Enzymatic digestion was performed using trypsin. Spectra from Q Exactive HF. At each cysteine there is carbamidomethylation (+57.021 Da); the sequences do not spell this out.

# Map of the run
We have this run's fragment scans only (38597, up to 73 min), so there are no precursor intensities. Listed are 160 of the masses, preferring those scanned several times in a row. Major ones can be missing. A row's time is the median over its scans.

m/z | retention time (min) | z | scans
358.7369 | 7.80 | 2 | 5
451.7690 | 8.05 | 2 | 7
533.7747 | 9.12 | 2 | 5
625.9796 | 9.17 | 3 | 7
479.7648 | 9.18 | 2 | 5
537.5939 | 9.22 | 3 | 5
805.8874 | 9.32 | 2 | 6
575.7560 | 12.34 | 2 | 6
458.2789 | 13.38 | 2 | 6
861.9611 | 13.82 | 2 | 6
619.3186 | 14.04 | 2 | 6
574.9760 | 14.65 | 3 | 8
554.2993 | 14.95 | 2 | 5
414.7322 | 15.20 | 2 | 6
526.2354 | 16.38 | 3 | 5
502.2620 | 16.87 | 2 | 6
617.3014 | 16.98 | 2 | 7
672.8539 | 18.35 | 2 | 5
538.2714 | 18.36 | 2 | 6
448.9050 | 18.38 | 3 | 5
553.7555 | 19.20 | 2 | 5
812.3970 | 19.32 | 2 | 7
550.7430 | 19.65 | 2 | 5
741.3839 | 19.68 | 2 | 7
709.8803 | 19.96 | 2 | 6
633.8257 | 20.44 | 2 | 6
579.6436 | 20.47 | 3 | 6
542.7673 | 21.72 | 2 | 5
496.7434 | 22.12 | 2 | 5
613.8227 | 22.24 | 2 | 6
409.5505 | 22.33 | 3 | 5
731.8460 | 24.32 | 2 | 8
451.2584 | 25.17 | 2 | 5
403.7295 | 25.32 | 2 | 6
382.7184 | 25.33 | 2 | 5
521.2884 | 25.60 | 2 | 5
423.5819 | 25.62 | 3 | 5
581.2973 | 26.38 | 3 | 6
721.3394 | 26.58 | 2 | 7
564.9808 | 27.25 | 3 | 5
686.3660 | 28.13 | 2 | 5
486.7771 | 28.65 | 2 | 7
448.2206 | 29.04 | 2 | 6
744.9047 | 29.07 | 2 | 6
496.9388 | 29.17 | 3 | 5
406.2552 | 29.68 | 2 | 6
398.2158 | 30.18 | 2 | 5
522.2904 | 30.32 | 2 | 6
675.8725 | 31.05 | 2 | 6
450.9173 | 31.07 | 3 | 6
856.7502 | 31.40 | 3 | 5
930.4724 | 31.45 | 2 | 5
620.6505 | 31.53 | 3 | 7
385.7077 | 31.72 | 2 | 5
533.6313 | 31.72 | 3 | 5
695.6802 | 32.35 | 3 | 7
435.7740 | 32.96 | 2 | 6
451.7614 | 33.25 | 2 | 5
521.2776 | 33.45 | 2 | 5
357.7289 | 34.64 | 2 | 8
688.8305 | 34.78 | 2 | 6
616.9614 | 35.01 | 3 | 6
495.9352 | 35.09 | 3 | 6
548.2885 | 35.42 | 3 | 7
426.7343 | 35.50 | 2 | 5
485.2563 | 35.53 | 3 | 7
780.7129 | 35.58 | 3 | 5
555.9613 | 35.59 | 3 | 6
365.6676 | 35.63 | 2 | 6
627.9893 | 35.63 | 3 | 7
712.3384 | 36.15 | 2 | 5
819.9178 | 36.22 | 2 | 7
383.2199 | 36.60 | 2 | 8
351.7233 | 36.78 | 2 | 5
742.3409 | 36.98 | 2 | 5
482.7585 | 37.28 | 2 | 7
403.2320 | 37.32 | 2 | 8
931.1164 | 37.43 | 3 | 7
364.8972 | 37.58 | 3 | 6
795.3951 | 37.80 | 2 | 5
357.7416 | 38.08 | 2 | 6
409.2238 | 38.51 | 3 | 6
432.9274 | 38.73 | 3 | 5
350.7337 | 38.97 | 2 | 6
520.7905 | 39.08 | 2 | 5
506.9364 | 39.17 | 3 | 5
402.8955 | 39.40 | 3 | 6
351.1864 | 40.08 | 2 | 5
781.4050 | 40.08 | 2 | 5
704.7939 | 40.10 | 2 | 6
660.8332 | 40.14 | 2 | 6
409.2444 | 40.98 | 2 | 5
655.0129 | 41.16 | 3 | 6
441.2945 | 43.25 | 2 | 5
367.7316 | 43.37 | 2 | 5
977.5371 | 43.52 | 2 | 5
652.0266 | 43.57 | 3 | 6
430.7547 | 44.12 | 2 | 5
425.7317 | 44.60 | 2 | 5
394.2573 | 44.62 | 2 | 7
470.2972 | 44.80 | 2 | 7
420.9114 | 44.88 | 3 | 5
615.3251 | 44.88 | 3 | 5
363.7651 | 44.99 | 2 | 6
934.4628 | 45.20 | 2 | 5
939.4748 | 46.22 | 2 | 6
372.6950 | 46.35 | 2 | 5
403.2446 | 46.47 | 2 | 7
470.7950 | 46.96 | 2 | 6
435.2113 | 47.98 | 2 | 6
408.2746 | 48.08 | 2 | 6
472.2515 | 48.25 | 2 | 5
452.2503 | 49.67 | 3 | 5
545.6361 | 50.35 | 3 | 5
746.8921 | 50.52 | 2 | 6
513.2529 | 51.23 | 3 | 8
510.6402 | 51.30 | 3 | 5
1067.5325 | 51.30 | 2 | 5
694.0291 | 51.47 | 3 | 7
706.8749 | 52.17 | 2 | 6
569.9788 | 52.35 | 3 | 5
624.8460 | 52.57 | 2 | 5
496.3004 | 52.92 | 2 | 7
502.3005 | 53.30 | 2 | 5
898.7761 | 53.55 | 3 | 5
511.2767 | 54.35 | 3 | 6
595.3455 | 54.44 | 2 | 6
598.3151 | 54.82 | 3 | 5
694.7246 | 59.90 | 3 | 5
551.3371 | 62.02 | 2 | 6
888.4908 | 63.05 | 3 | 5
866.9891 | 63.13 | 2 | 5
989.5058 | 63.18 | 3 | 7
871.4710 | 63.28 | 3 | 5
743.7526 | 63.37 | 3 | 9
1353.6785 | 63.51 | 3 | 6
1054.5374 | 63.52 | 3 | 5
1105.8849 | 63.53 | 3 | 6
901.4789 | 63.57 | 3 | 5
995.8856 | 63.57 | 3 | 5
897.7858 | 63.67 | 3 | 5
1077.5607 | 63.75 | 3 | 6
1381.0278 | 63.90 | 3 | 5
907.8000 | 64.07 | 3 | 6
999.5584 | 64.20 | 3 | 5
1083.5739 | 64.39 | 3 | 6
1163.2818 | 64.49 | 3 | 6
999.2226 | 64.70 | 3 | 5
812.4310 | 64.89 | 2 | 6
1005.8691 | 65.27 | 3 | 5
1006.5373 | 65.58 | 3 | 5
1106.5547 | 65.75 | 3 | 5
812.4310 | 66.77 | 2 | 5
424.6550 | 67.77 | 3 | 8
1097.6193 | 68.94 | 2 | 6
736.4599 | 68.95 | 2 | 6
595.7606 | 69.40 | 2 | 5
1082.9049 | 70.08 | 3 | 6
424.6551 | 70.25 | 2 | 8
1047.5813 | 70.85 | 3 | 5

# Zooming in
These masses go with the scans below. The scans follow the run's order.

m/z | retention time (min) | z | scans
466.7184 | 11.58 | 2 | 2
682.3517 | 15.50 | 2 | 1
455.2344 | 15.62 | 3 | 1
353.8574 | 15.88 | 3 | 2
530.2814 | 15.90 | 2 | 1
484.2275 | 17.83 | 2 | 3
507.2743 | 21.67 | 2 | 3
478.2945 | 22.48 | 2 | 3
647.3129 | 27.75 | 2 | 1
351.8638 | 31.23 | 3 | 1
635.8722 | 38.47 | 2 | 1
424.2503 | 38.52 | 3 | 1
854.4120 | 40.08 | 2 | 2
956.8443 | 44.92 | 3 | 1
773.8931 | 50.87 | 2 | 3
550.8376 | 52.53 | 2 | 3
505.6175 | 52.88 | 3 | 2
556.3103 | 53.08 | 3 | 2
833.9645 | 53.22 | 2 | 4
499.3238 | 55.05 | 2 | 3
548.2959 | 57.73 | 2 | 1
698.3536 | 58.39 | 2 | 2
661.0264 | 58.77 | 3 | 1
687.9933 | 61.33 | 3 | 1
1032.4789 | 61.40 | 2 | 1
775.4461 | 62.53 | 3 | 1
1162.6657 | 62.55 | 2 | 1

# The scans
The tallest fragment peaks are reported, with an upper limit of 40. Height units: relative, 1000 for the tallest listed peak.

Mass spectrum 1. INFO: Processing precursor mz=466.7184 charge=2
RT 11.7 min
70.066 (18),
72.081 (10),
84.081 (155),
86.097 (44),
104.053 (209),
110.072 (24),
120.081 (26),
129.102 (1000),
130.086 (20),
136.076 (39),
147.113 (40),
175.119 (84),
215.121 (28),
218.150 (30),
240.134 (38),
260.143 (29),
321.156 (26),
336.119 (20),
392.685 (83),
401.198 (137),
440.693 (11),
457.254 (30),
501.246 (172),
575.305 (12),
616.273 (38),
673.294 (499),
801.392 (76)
Ions assigned: y1 +R 175.119, y3 +YY 501.246, y4 +D 616.273, y5 +G 673.294, y6 +K 801.392, y6++ 401.198, b2 +MK 260.143, y2-NH3 321.156, y6-NH3++ 392.685, int. GDY 336.119, immonium K-NH3 84.081, immonium M 104.053, immonium Y 136.076
Peptide call: MKGDYYR (confidence 85%)

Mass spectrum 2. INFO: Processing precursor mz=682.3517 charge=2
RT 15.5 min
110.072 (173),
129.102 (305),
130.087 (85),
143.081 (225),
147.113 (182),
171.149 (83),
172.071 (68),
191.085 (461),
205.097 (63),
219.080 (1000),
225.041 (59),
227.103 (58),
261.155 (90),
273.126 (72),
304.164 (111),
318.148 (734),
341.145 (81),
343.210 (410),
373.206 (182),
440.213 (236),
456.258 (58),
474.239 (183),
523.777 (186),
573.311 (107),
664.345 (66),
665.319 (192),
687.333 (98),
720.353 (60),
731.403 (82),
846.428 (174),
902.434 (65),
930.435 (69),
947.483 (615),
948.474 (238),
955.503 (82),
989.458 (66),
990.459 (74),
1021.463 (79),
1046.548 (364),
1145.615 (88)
Ions assigned: y1 +K 147.113, y2 +N 261.155, y6 731.403, y7 +D 846.428, y8 +T 947.483, y8++ 474.239, y9 +V 1046.548, y9++ 523.777, y10 +V 1145.615, y10++ 573.311, b2 +SM 219.080, b3 +V 318.148, y1-H2O 129.102, y1-NH3 130.087, a2 191.085
Peptide call: SMVVTDNKEVNK (confidence 90%)

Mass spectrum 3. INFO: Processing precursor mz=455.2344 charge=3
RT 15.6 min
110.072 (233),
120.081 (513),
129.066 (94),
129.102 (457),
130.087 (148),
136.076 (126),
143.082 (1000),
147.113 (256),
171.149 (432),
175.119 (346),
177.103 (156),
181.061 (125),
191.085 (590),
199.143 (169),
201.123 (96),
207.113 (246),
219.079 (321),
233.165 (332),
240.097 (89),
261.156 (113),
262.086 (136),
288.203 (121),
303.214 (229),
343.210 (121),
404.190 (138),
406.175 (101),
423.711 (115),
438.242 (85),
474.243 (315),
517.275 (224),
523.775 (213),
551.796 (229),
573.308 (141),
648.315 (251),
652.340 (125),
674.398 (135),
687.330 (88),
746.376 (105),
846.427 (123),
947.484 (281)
Same neutral mass as scan 2, at another charge and at about the same time. Shared peaks include scan 2's b2, y1, y2, y7, y8, y8++, y9++ and y10++.
Ions assigned: y1 +K 147.113, y2 +N 261.156, y7 846.427, y8 +T 947.484, y8++ 474.243, y9++ +V 523.775, y10++ +V 573.308, b2 +SM 219.079, y1-H2O 129.102, y1-NH3 130.087, a2 191.085
Peptide call: SMVVTDNKEVNK (confidence 99%)

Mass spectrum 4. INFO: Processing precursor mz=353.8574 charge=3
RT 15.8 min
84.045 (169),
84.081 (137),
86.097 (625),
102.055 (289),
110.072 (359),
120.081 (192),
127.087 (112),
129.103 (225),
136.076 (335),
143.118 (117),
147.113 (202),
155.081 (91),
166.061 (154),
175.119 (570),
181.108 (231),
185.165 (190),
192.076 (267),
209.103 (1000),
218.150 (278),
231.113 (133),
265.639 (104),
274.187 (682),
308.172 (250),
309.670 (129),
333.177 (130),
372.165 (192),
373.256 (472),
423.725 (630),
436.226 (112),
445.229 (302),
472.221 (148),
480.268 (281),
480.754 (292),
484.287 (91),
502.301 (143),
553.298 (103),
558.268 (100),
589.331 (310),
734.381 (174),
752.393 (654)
Ions assigned: y1 +R 175.119, y4 +E[Methyl]LA 502.301, y5 +S 589.331, y6 +Y 752.393, y7++ +H 445.229, y8++ +A 480.754, b3 +VAH 308.172, b5 +YS 558.268, y4-H2O 484.287, y6-H2O 734.381, y7-H2O++ 436.226, a2 143.118, int. AH-CO 181.108, int. AH 209.103, int. AHY 372.165, immonium L/I 86.097, immonium H 110.072, immonium Y 136.076
Peptide call: VAHYSE[Methyl]LAR (confidence 80%)

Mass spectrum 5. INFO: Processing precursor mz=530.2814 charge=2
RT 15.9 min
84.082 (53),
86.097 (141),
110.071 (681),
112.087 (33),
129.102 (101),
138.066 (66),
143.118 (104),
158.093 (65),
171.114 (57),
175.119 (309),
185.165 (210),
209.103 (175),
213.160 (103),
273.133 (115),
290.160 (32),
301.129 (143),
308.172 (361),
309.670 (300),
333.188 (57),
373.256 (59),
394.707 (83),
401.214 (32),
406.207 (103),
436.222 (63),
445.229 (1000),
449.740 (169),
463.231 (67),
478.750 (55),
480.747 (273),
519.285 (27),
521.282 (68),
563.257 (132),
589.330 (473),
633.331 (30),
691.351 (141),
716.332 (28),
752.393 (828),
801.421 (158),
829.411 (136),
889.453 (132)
Ions assigned: y1 +R 175.119, y5 589.330, y6 +Y 752.393, y7 +H 889.453, y7++ 445.229, y8++ +A 480.747, b2 +VA 171.114, b3 +H 308.172, y1-NH3 158.093, y7-H2O++ 436.222, b3-H2O 290.160, a2 143.118, p-H2O++ 521.282, int. AH 209.103, int. HY-CO 273.133, int. HY 301.129, immonium L/I 86.097, immonium H 110.071, immonium R-NH3 112.087
Peptide call: VAHYSE[Methyl]LAR (confidence 80%)

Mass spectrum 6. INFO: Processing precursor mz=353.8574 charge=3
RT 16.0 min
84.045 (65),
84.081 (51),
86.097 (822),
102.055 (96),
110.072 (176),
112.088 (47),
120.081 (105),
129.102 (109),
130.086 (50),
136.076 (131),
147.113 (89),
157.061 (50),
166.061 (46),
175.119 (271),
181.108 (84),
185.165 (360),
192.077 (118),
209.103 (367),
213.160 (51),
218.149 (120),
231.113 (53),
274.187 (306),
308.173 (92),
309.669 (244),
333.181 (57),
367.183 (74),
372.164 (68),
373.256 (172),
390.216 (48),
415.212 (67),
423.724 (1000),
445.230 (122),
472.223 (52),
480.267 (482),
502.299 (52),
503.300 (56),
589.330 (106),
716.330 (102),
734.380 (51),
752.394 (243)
Ions assigned: y1 +R 175.119, y4 +E[Methyl]LA 502.299, y5 +S 589.330, y6 +Y 752.394, y7++ +H 445.230, b3 +VAH 308.173, y6-H2O 734.380, int. AHY 372.164, immonium L/I 86.097, immonium H 110.072, immonium R-NH3 112.088, immonium Y 136.076
Peptide call: VAHYSE[Methyl]LAR (confidence 75%)

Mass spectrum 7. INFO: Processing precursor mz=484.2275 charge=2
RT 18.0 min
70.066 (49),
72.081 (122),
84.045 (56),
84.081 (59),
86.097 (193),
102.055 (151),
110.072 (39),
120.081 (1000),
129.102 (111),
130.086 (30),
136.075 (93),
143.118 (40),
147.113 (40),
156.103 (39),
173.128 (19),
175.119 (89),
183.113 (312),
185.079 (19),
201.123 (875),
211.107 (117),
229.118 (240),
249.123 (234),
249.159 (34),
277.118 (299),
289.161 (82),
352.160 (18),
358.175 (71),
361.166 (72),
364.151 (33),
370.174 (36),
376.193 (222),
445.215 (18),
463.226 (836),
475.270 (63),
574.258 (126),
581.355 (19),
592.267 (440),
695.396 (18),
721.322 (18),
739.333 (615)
Ions assigned: y1 +R 175.119, y3 +GG 289.161, y5 +SS 463.226, y7 +FE 739.333, y7++ 370.174, b2 +EV 229.118, b3 +F 376.193, b5 +ES 592.267, y5-H2O 445.215, y7-H2O 721.322, y7-H2O++ 361.166, b2-H2O 211.107, b3-H2O 358.175, b5-H2O 574.258, a1 102.055, a2 201.123, int. FE-CO 249.123, int. FE 277.118, int. FES 364.151, immonium V 72.081, immonium E-H2O 84.045, immonium F 120.081
Peptide call: EVFESSGGR (confidence 99%)

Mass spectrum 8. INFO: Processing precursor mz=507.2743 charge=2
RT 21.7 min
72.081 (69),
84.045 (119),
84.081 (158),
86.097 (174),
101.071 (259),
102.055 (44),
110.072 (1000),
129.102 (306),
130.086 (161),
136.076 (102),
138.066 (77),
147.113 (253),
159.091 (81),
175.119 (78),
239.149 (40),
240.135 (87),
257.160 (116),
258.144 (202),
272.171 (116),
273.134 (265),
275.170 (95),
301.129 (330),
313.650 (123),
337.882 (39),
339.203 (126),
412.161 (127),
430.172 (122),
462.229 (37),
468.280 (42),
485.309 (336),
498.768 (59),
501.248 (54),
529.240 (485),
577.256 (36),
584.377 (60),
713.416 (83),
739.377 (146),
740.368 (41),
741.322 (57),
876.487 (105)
Ions assigned: y1 +K 147.113, y2 +Q 275.170, y4 +PL 485.309, y5 +V 584.377, b3 +YEH 430.172, b4 +V 529.240, b5++ +P 313.650, b6 +L 739.377, y1-H2O 129.102, y1-NH3 130.086, y2-H2O 257.160, y2-NH3 258.144, y4-NH3 468.280, b3-H2O 412.161, a4 501.248, int. PLQ 339.203, immonium V 72.081, immonium E-H2O 84.045, immonium K-NH3 84.081, immonium L/I 86.097, immonium Q 101.071, immonium E 102.055, immonium H 110.072, immonium Y 136.076
Peptide call: YEHVPLQK (confidence 50%) or YEHVPQLK (confidence 25%)
The order of two neighbouring residues is in doubt.

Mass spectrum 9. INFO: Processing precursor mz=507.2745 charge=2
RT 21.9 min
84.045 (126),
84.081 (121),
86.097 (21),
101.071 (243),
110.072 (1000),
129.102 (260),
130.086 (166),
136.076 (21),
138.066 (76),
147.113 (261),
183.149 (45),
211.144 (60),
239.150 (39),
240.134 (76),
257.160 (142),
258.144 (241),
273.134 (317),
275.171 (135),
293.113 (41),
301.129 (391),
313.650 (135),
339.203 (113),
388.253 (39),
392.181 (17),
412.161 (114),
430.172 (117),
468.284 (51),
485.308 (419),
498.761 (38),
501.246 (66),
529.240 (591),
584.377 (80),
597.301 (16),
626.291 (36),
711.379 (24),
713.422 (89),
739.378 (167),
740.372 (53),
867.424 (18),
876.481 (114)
Ions assigned: y1 +K 147.113, y2 +Q 275.171, y3 +L 388.253, y4 +P 485.308, y5 +V 584.377, b2 +YE 293.113, b3 +H 430.172, b4 +V 529.240, b5 +P 626.291, b5++ 313.650, b6 +L 739.378, y1-H2O 129.102, y1-NH3 130.086, y2-H2O 257.160, y2-NH3 258.144, y4-NH3 468.284, b3-H2O 412.161, a4 501.246, a6 711.379, p-NH3++ 498.761, int. PL-CO 183.149, int. PL 211.144, int. PLQ 339.203, immonium E-H2O 84.045, immonium K-NH3 84.081, immonium L/I 86.097, immonium Q 101.071, immonium H 110.072, immonium Y 136.076
Peptide call: YEHVPLQK (confidence 65%) or YEHVPQLK (confidence 10%)
The order of two neighbouring residues is in doubt.

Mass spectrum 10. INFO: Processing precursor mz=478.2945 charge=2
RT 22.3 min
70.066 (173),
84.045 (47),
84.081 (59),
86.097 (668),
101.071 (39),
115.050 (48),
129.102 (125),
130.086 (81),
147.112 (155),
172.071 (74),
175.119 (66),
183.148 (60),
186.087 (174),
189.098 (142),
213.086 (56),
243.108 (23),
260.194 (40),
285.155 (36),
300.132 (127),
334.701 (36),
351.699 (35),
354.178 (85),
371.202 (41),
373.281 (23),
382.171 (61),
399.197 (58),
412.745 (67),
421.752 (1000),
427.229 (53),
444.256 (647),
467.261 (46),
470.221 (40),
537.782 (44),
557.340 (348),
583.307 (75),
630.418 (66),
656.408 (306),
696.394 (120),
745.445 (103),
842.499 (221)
Ions assigned: -
Peptide call: no peptide assigned

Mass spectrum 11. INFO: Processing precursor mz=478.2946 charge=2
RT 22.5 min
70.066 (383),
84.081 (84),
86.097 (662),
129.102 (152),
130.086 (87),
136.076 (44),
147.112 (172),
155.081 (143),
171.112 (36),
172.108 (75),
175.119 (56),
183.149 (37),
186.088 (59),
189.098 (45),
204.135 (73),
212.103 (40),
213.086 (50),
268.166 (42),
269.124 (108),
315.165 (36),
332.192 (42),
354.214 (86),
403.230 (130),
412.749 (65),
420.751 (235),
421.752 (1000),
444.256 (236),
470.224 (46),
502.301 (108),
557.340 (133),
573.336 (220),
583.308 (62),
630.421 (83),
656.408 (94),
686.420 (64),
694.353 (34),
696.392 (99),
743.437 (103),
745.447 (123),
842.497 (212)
Ions assigned: y1 +K 147.112, y5 630.421, y6 +D 745.447, y7 +P 842.497, y7++ 421.752, b5 583.308, b6 +I 696.392, y1-H2O 129.102, y1-NH3 130.086, y7-H2O++ 412.749, a2 183.149, int. PD 213.086, int. PDKE 470.224, immonium P 70.066, immonium K-NH3 84.081, immonium L/I 86.097
Peptide call: IPDKEILK (confidence 85%)

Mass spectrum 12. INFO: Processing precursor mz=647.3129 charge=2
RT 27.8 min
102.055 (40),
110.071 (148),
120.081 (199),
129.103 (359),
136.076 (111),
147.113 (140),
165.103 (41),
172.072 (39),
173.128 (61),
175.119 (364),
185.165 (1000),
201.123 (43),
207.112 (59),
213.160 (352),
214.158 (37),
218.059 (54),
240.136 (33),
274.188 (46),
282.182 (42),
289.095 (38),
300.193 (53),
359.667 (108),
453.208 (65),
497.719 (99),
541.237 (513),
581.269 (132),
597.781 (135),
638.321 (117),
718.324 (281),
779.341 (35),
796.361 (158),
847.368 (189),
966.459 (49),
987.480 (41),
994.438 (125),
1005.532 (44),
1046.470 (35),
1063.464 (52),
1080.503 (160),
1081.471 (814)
Ions assigned: y1 +R 175.119, y3 +YD 453.208, y4 +Q 581.269, y5 +H 718.324, y5++ 359.667, y6 +E 847.368, y7 +F 994.438, y7++ 497.719, y8 +S 1081.471, y8++ 541.237, y9++ +I 597.781, b2 +VI 213.160, b3 +S 300.193, y8-H2O 1063.464, b3-H2O 282.182, a2 185.165, int. IS-CO 173.128, int. IS 201.123, immonium E 102.055, immonium H 110.071, immonium F 120.081, immonium Y 136.076
Peptide call: VISFEHQYDR (confidence 99%)

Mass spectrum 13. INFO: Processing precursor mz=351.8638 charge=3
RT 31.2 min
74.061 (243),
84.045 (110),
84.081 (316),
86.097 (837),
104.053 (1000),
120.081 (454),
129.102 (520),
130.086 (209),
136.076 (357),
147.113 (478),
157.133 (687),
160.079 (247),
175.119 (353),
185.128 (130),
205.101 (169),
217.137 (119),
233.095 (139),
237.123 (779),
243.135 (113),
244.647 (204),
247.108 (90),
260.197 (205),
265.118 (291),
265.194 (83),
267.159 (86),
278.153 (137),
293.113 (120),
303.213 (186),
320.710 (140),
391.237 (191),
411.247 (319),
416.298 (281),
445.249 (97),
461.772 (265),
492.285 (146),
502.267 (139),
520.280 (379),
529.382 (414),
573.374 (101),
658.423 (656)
Ions assigned: y1 +R 175.119, y2 +K 303.213, y3 +L 416.298, y4 +L 529.382, y4++ 265.194, y5 +E 658.423, y6++ +Y 411.247, y7++ +T 461.772, b2 +MT 233.095, y5-H2O++ 320.710, a2 205.101, int. TY-CO 237.123, int. EL 243.135, int. TY-H2O 247.108, int. TY 265.118, int. YE 293.113, immonium T 74.061, immonium E-H2O 84.045, immonium K-NH3 84.081, immonium L/I 86.097, immonium M 104.053, immonium Y 136.076
Peptide call: MTYELLKR (confidence 99%)

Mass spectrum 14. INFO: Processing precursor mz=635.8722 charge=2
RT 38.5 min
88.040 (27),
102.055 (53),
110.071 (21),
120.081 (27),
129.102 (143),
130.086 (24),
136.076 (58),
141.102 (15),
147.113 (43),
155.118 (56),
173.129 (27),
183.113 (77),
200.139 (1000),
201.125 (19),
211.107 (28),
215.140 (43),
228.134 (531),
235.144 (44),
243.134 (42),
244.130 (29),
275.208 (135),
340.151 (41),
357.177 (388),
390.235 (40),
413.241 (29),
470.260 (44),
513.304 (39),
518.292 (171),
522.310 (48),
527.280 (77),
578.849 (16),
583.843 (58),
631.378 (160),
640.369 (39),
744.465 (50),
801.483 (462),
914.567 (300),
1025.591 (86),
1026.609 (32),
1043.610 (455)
Ions assigned: y1 +K 147.113, y2 +K 275.208, y3 +D 390.235, y5 +GA 518.292, y6 +I 631.378, y7 +I 744.465, y8 +G 801.483, y9 +I 914.567, y10 +E 1043.610, y10++ 522.310, y11++ +I 578.849, b2 +NI 228.134, b3 +E 357.177, b4 +I 470.260, b5 +G 527.280, b6 +I 640.369, y1-H2O 129.102, y1-NH3 130.086, y10-H2O 1025.591, y10-H2O++ 513.304, b2-NH3 211.107, b3-NH3 340.151, a2 200.139, int. IE-CO 215.140, int. IE 243.134, int. DK 244.130, int. IEIG 413.241, immonium D 88.040, immonium E 102.055
Peptide call: NIEIGIIGADKK (confidence 99%)

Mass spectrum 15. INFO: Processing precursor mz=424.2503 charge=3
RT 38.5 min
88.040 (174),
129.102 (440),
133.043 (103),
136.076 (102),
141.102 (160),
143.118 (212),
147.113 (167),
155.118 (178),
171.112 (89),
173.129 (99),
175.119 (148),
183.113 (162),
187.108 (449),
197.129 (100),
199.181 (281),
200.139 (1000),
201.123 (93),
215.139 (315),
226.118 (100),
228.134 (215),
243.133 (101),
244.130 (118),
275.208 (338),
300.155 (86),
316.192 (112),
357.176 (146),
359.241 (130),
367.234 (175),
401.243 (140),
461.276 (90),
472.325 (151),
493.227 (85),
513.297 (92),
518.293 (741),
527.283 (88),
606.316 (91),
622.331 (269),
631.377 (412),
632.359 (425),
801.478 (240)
Same neutral mass as scan 14, at another charge and at about the same time. Shared peaks include that scan's b2, b3, b5, y1, y2, y5, y6 and y8.
Ions assigned: y1 +K 147.113, y2 +K 275.208, y4 +AD 461.276, y5 +G 518.293, y6 +I 631.377, y6++ 316.192, y8 +GI 801.478, y8++ 401.243, b2 +NI 228.134, b3 +E 357.176, b5 +IG 527.283, y1-H2O 129.102, y3-NH3++ 187.108, y10-H2O++ 513.297, a2 200.139, int. IG-CO 143.118, int. IG 171.112, int. IE-CO 215.139, int. IE 243.133, int. DK 244.130, int. EIG 300.155, immonium D 88.040
Peptide call: NIEIGIIGADKK (confidence 99%)

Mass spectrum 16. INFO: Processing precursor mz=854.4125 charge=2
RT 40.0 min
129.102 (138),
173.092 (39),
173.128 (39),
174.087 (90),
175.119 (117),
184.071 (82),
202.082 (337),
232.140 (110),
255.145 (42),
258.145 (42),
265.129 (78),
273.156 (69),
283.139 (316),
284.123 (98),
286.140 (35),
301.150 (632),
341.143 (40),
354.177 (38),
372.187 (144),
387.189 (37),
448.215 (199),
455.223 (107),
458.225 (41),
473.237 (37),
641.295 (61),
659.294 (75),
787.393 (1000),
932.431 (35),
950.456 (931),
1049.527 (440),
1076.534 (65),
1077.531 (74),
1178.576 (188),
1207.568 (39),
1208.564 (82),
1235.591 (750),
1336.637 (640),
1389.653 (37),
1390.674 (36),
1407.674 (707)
Ions assigned: y1 +R 175.119, y2 +G 232.140, y4 +SE 448.215, y7 +PLE 787.393, y8 +Y 950.456, y9 +V 1049.527, y10 +E 1178.576, y11 +G 1235.591, y12 +T 1336.637, y13 +A 1407.674, b2 +NS 202.082, b3 +V 301.150, b4 +A 372.187, b5 +T 473.237, b7 +GE 659.294, y13-H2O 1389.653, b2-H2O 184.071, b3-H2O 283.139, b3-NH3 284.123, b4-H2O 354.177, b5-H2O 455.223, a2 174.087, a3 273.156, int. AT 173.092, int. SVA 258.145, int. GEV 286.140, int. TGEV 387.189
Peptide call: NSVATGEVYPLESEGR (confidence 99%)

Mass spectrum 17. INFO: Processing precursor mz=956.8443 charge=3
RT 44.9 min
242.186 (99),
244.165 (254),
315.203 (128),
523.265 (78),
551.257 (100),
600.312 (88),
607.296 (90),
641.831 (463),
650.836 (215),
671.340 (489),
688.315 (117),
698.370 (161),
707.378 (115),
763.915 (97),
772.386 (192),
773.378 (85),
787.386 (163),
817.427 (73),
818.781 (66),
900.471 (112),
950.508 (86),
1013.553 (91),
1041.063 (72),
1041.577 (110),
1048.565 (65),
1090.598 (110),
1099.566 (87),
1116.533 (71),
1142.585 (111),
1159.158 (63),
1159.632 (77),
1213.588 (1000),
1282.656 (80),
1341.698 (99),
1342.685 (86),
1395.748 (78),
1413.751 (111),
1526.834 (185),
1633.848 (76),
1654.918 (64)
Ions assigned: y8 773.378, y13 1342.685, y20++ 1041.577, y22++ +HV 1159.632, b5 551.257, b6 +H 688.315, b7 +V 787.386, b8 +L 900.471, b9 +L 1013.553, b10 +E 1142.585, b11++ +G 600.312, b12++ +T 650.836, b13 +L 1413.751, b13++ 707.378, b14 +L 1526.834, b14++ 763.915, b15 +K 1654.918, b19++ 1048.565, b24++ 1282.656, b12-H2O++ 641.831, b13-H2O 1395.748, b13-H2O++ 698.370, a5 523.265, int. LK 242.186
Peptide call: ALNDHHVLLEGTLLKPNMVT[Dehydrated]P[Oxidation]GSQSAK (confidence 35%)

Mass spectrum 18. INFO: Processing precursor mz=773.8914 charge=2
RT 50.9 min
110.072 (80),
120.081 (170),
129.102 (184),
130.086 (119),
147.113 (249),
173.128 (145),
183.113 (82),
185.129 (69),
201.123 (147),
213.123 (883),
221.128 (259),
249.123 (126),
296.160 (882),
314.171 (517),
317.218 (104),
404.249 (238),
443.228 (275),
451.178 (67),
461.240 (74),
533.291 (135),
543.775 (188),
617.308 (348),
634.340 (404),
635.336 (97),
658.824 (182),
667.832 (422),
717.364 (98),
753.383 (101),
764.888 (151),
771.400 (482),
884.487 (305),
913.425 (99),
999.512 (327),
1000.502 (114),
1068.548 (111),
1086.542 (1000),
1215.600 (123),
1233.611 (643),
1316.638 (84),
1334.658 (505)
Ions assigned: y1 +K 147.113, y3 +GL 317.218, y4 +S 404.249, y5 +E 533.291, y6 +T 634.340, y7 +H 771.400, y8 +L 884.487, y9 +D 999.512, y10 +S 1086.542, y10++ 543.775, y11 +F 1233.611, y11++ 617.308, y12 +T 1334.658, y12++ 667.832, y13++ +V 717.364, b2 +[Acetyl]-AV 213.123, b3 +T 314.171, b4 +F 461.240, y1-H2O 129.102, y1-NH3 130.086, y7-H2O 753.383, y11-H2O 1215.600, y12-H2O 1316.638, y12-H2O++ 658.824, b3-H2O 296.160, b4-H2O 443.228, a2 185.129, p-H2O++ 764.888, int. VT-CO 173.128, int. VT-H2O 183.113, int. VT 201.123, int. TF-CO 221.128, int. TF 249.123, int. TFSD 451.178, immonium H 110.072, immonium F 120.081
Peptide call: [Acetyl]-AVTFSDLHTESGLK (confidence 99%)

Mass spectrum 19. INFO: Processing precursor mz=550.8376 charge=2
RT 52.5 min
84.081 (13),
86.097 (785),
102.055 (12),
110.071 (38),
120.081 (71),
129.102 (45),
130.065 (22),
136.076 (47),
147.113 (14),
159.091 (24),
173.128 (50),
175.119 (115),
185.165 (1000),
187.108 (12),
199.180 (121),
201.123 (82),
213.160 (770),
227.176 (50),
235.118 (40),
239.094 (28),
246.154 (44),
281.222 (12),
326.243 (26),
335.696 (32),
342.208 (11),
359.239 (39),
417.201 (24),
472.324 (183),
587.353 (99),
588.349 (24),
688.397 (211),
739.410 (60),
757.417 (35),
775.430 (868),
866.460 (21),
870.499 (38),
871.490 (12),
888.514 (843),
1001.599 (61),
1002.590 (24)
Ions assigned: y1 +R 175.119, y2 +A 246.154, y3 +L 359.239, y4 +L 472.324, y5 +D 587.353, y6 +T 688.397, y7 +S 775.430, y8 +I 888.514, y9 +L 1001.599, b2 +VL 213.160, b3 +I 326.243, y6-H2O++ 335.696, y7-H2O 757.417, y8-H2O 870.499, y8-NH3 871.490, a2 185.165, int. IS-CO 173.128, int. LI-CO 199.180, int. IS 201.123, int. LI 227.176, int. ISTD 417.201, immonium L/I 86.097
Peptide call: VLISTDLLAR (confidence 98%)

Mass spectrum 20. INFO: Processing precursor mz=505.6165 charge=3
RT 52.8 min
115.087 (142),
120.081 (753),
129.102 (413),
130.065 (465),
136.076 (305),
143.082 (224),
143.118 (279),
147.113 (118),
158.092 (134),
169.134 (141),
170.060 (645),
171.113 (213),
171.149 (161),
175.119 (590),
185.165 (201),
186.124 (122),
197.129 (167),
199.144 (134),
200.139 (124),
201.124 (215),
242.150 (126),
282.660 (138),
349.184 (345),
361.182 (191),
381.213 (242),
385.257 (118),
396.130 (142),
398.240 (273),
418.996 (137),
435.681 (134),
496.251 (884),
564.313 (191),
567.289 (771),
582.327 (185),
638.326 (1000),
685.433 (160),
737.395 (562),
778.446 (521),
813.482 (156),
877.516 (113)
Ions assigned: y1 +R 175.119, y3 +SS 349.184, y4 +F 496.251, y5 +A 567.289, y6 +A 638.326, y7 +V 737.395, b2 +LG 171.113, b4 +VQ 398.240, b6 +PS 582.327, b8 +PV 778.446, b9 +V 877.516, y1-NH3 158.092, b4-NH3 381.213, b6-H2O 564.313, a2 143.118, int. AA-CO 115.087, int. AA 143.082, int. PV-CO 169.134, int. VV-CO 171.149, int. PV 197.129, int. VV 199.144, int. VAA 242.150, immonium F 120.081
Peptide call: LGVQPSPVVAAFSSR (confidence 90%)

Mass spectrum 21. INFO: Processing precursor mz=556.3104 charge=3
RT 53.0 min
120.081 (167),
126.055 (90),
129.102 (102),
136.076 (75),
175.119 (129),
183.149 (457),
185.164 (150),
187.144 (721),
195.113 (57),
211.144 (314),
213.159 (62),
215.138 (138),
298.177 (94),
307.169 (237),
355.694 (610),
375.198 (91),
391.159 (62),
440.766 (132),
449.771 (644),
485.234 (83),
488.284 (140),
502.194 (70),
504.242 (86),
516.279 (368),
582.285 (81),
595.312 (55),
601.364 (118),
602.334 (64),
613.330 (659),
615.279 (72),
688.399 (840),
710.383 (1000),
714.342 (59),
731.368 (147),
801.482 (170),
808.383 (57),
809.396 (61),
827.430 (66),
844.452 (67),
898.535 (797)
Ions assigned: y5 516.279, y6 +P 613.330, y6++ 307.169, y7 +P 710.383, y7++ 355.694, b2 +LV 213.159, b5 +QNF 602.334, b6 +E 731.368, b7 +L 844.452, y1-H2O 129.102, y6-H2O 595.312, b6-NH3 714.342, b7-NH3 827.430, a2 185.164, int. NFE 391.159, int. NFEL 504.242, immonium F 120.081
Peptide call: LVQNFELLPPPGQSK (confidence 99%)

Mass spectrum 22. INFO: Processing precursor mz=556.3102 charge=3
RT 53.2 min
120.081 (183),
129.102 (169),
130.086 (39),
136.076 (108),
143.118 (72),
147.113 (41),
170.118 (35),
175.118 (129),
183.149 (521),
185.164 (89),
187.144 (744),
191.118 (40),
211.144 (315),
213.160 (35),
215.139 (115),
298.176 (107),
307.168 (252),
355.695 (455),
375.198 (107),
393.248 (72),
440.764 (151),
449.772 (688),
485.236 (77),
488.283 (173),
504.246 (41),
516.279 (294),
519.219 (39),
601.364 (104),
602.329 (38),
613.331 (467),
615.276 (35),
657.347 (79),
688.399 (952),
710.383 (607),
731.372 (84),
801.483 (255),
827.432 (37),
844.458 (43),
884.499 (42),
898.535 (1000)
Same precursor as scan 21 and at about the same time. Recurring here: scan 21's b5, b6, b7, y5, y6, y6++, y7 and y7++.
Ions assigned: y1 +K 147.113, y5 516.279, y6 +P 613.331, y6++ 307.168, y7 +P 710.383, y7++ 355.695, b2 +LV 213.160, b5 +QNF 602.329, b6 +E 731.372, b7 +L 844.458, y1-H2O 129.102, y1-NH3 130.086, b7-NH3 827.432, a2 185.164, int. NFEL 504.246, int. QNFE 519.219, immonium F 120.081
Peptide call: LVQNFELLPPPGQSK (confidence 99%)

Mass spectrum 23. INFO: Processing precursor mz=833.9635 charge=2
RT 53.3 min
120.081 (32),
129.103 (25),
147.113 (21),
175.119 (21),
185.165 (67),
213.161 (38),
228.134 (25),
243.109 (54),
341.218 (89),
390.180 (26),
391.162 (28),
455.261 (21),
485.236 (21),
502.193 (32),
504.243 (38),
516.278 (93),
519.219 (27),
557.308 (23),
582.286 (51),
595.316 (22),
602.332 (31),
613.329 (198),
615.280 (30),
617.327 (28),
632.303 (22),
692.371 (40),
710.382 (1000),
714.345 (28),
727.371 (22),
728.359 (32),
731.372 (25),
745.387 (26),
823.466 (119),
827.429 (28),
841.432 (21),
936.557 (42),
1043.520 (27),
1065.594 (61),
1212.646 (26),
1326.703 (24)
Same neutral mass as scan 21, at another charge and at about the same time. Shared peaks include scan 21's b2, b5, b6, y5, y6 and y7.
Ions assigned: y1 +K 147.113, y5 516.278, y6 +P 613.329, y7 +P 710.382, y8 +L 823.466, y9 +L 936.557, y10 +E 1065.594, y12 +NF 1326.703, b2 +LV 213.161, b3 +Q 341.218, b4 +N 455.261, b5 +F 602.332, b6 +E 731.372, y1-H2O 129.103, y6-H2O 595.316, y7-H2O 692.371, b6-NH3 714.345, b7-NH3 827.429, a2 185.165, int. VQ 228.134, int. QN 243.109, int. QNF 390.180, int. NFE 391.162, int. NFEL 504.243, int. QNFE 519.219, immonium F 120.081
Peptide call: LVQNFELLPPPGQSK (confidence 99%)

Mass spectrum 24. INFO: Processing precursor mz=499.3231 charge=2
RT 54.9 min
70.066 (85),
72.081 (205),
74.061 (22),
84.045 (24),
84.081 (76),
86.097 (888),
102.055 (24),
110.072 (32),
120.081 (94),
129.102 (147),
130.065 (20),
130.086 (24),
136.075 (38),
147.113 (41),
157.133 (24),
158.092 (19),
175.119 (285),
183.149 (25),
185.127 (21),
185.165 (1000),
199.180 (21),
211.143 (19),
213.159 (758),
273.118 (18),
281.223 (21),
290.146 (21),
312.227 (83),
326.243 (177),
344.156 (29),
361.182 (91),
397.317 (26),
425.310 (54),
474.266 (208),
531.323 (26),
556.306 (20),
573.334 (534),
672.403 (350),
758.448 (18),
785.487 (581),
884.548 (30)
Ions assigned: y1 +R 175.119, y2 +D 290.146, y3 +A 361.182, y4 +L 474.266, y5 +V 573.334, y7 +VI 785.487, y8 +V 884.548, b2 +LV 213.159, b3 +V 312.227, b4 +I 425.310, y1-NH3 158.092, y2-NH3 273.118, y3-NH3 344.156, y5-NH3 556.306, a2 185.165, a4 397.317, int. LA-CO 157.133, int. LA 185.127, int. IVL 326.243, immonium V 72.081, immonium L/I 86.097
Peptide call: LVVIVLADR (confidence 99%)

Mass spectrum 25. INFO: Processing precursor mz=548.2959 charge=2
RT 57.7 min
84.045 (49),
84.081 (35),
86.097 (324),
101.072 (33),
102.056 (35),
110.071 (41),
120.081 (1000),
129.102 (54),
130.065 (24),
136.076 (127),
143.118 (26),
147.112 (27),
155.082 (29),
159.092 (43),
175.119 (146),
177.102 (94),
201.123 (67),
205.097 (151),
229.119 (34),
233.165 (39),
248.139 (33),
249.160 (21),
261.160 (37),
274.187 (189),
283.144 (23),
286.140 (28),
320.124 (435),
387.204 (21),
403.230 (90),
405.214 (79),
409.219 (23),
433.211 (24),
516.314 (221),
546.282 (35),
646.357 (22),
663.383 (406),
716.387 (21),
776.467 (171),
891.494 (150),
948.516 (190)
Ions assigned: y1 +R 175.119, y2 +V 274.187, y3 +E 403.230, y4 +L 516.314, y5 +F 663.383, y6 +I 776.467, y7 +D 891.494, y8 +G 948.516, b2 +FG 205.097, b3 +D 320.124, b4 +I 433.211, y5-NH3 646.357, a2 177.102, a4 405.214, int. DI-CO 201.123, int. DI 229.119, int. IF-CO 233.165, int. IF 261.160, int. GDI 286.140, immonium E-H2O 84.045, immonium L/I 86.097, immonium E 102.056, immonium F 120.081
Peptide call: FGDIFLEVR (confidence 99%)

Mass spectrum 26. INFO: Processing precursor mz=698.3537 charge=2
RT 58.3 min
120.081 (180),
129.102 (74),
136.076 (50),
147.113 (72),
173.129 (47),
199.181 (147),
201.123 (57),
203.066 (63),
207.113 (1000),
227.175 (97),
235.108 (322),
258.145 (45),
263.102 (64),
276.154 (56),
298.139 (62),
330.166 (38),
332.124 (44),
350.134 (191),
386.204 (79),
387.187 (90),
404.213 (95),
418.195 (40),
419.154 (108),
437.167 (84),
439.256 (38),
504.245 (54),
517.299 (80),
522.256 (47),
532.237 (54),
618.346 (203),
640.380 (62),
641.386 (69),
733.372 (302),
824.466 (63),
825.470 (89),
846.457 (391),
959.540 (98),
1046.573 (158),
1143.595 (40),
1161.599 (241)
Ions assigned: -
Peptide call: not identified

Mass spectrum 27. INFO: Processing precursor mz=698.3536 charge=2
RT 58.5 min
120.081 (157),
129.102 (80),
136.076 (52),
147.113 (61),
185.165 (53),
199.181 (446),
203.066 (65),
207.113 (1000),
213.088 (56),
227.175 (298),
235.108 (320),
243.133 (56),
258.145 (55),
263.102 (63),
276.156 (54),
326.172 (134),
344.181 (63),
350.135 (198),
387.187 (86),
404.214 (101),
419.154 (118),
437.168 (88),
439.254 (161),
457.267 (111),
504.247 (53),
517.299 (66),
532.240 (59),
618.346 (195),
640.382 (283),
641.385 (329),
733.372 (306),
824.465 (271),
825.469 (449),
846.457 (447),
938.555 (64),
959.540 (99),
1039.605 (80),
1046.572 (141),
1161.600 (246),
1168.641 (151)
Ions assigned: -
Peptide call: no confident match

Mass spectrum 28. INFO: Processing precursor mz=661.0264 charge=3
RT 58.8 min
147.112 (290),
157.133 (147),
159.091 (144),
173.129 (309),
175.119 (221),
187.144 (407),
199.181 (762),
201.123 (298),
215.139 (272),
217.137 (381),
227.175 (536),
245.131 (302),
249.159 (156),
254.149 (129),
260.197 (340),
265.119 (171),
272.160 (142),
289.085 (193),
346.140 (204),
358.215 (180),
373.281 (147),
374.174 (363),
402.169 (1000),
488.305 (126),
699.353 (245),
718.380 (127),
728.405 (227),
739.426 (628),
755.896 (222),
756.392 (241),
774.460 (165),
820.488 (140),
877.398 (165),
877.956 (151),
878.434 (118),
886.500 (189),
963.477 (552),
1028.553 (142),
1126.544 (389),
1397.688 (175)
Ions assigned: y1 +K 147.112, y8 963.477, y9 +Y 1126.544, y12 +ASI 1397.688, y12++ 699.353, y13++ +L 755.896, y15++ +MI 877.956, b2 +LL 227.175, b3 +M 358.215, a2 199.181, int. LAS-H2O 254.149, int. LAS 272.160, y13++ M+1 756.392
Peptide call: LLMILASIYPEKFEGEK (confidence 90%)

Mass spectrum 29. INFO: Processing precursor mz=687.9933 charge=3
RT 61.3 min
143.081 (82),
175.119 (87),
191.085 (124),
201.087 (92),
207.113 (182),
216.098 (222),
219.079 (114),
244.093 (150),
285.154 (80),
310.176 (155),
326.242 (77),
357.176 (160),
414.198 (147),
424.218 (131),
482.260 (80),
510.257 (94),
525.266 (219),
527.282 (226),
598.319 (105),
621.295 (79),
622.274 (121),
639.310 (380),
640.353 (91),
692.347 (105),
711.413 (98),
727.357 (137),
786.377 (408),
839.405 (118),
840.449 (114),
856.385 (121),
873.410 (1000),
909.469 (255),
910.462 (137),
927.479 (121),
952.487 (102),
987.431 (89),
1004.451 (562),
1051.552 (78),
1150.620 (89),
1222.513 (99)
Ions assigned: y2 +YK 310.176, y3 +N 424.218, y4 +T 525.266, y5 +N 639.310, y6 +F 786.377, y8 +M[Oxidation]A 1004.451, y10 +SM 1222.513, b5 527.282, b7 +LA 711.413, b8 +E 840.449, b9 +S 927.479, y5-H2O 621.295, y7-H2O 839.405, y8-NH3 987.431, b5-NH3 510.257, b9-H2O 909.469, b9-NH3 910.462, int. SM-CO 191.085, int. AE 201.087, int. NT 216.098, int. SM 219.079, int. NE 244.093, int. INE 357.176
Peptide call: VAINELAESMM[Oxidation]AFNTNYK (confidence 98%)
Probably mixed in: LIVVIFPSFGER (2+, m/z 688.90): y1 175.119, b3 326.242, y8 952.487, y9 1051.552, y10 1150.620

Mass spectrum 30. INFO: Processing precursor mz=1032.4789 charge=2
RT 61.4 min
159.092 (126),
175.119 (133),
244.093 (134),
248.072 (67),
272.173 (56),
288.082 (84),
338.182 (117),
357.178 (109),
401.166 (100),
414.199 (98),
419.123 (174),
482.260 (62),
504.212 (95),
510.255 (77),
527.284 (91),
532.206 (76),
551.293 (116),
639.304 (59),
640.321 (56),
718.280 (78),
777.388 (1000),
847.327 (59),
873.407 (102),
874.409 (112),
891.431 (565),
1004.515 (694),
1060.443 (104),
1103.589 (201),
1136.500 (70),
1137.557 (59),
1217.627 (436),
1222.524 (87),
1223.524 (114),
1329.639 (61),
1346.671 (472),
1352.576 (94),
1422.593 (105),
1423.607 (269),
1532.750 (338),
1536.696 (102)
Ions assigned: y1 +R 175.119, y7 891.431, y8 +I 1004.515, y9 +V 1103.589, y12 +GDA 1346.671, b7 718.280, b11 1060.443, y7-NH3 874.409, y12-NH3 1329.639, int. AGD 244.093
Peptide call: PMSDDTAGDAVIDCLAKER (confidence 80%)

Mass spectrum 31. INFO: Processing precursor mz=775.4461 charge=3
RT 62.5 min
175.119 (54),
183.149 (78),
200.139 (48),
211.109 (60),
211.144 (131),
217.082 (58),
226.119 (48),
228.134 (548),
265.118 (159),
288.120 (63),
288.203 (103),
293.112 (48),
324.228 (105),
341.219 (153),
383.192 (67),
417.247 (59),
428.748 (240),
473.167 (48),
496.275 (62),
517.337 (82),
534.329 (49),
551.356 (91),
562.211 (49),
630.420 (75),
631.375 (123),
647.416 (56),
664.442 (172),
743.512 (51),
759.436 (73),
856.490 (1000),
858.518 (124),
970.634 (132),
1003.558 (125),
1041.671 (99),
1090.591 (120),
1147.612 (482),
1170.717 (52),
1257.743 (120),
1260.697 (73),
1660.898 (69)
Ions assigned: y1 +R 175.119, y2 +L 288.203, y3 +E 417.247, y5 +TL 631.375, y6 +Q 759.436, y7 +P 856.490, y7++ 428.748, y8 +F 1003.558, y9 +S 1090.591, y10 +G 1147.612, y11 +I 1260.697, y15 1660.898, b2 +LN 228.134, b3 +L 341.219, b5 +PL 551.356, b6 +L 664.442, b2-NH3 211.109, b5-NH3 534.329, b6-NH3 647.416, a2 200.139, int. LP-CO 183.149, int. LP 211.144, int. PQ 226.119, int. LPL 324.228
Peptide call: LNLPLLPTTTIGSFPQTLELR (confidence 99%)

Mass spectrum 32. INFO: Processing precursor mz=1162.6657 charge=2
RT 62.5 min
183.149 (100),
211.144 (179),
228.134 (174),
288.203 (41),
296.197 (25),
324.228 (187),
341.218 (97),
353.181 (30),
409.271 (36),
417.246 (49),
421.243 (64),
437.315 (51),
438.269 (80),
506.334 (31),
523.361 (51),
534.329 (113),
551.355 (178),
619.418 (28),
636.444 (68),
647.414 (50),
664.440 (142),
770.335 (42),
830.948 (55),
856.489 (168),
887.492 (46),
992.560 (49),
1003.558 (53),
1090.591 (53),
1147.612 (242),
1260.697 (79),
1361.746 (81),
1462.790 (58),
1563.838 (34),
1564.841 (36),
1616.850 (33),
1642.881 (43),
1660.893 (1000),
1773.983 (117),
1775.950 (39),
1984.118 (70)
The same neutral mass as scan 31, at another charge and at about the same time. Recurring here: that scan's y2, y3, y7, y8, y9, y10, y11 and y15.
Ions assigned: y2 +LR 288.203, y3 +E 417.246, y7 856.489, y8 +F 1003.558, y9 +S 1090.591, y10 +G 1147.612, y11 +I 1260.697, y12 +T 1361.746, y13 +T 1462.790, y14 +T 1563.838, y15 +P 1660.893, y15++ 830.948, y16 +L 1773.983, y16++ 887.492, y18 +PL 1984.118, y18++ 992.560, b2 +LN 228.134, b3 +L 341.218, b4 +P 438.269, b5 +L 551.355, b6 +L 664.440, y15-H2O 1642.881, b4-NH3 421.243, b5-NH3 534.329, b6-NH3 647.414, a5 523.361, a6 636.444, int. LP-CO 183.149, int. LP 211.144, int. LPL 324.228, int. LPLL 437.315, y14 M+1 1564.841
Peptide call: LNLPLLPTTTIGSFPQTLELR (confidence 98%)

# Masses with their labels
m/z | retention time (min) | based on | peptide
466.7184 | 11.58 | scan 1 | MKGDYYR
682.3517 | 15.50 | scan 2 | SMVVTDNKEVNK
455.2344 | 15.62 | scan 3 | SMVVTDNKEVNK
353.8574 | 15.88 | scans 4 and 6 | VAHYSE[Methyl]LAR (uncertain)
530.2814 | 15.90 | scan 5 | VAHYSE[Methyl]LAR (uncertain)
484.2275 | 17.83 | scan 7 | EVFESSGGR
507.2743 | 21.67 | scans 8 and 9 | YEHVPLQK (uncertain)
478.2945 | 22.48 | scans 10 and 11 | IPDKEILK
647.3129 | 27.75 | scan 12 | VISFEHQYDR
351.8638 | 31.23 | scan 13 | MTYELLKR
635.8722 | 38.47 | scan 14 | NIEIGIIGADKK
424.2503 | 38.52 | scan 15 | NIEIGIIGADKK
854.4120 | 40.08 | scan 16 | NSVATGEVYPLESEGR
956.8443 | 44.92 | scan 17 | ALNDHHVLLEGTLLKPNMVT[Dehydrated]P[Oxidation]GSQSAK (only a guess)
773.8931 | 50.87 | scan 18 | [Acetyl]-AVTFSDLHTESGLK
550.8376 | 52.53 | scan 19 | VLISTDLLAR
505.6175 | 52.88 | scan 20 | LGVQPSPVVAAFSSR
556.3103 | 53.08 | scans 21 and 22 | LVQNFELLPPPGQSK
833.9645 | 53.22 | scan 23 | LVQNFELLPPPGQSK
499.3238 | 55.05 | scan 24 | LVVIVLADR
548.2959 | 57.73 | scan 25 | FGDIFLEVR
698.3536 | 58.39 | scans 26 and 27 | not assigned
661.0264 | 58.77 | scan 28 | LLMILASIYPEKFEGEK
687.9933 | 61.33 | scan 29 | VAINELAESMM[Oxidation]AFNTNYK
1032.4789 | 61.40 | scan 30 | PMSDDTAGDAVIDCLAKER (uncertain)
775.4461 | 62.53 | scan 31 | LNLPLLPTTTIGSFPQTLELR
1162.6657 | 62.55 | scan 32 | LNLPLLPTTTIGSFPQTLELR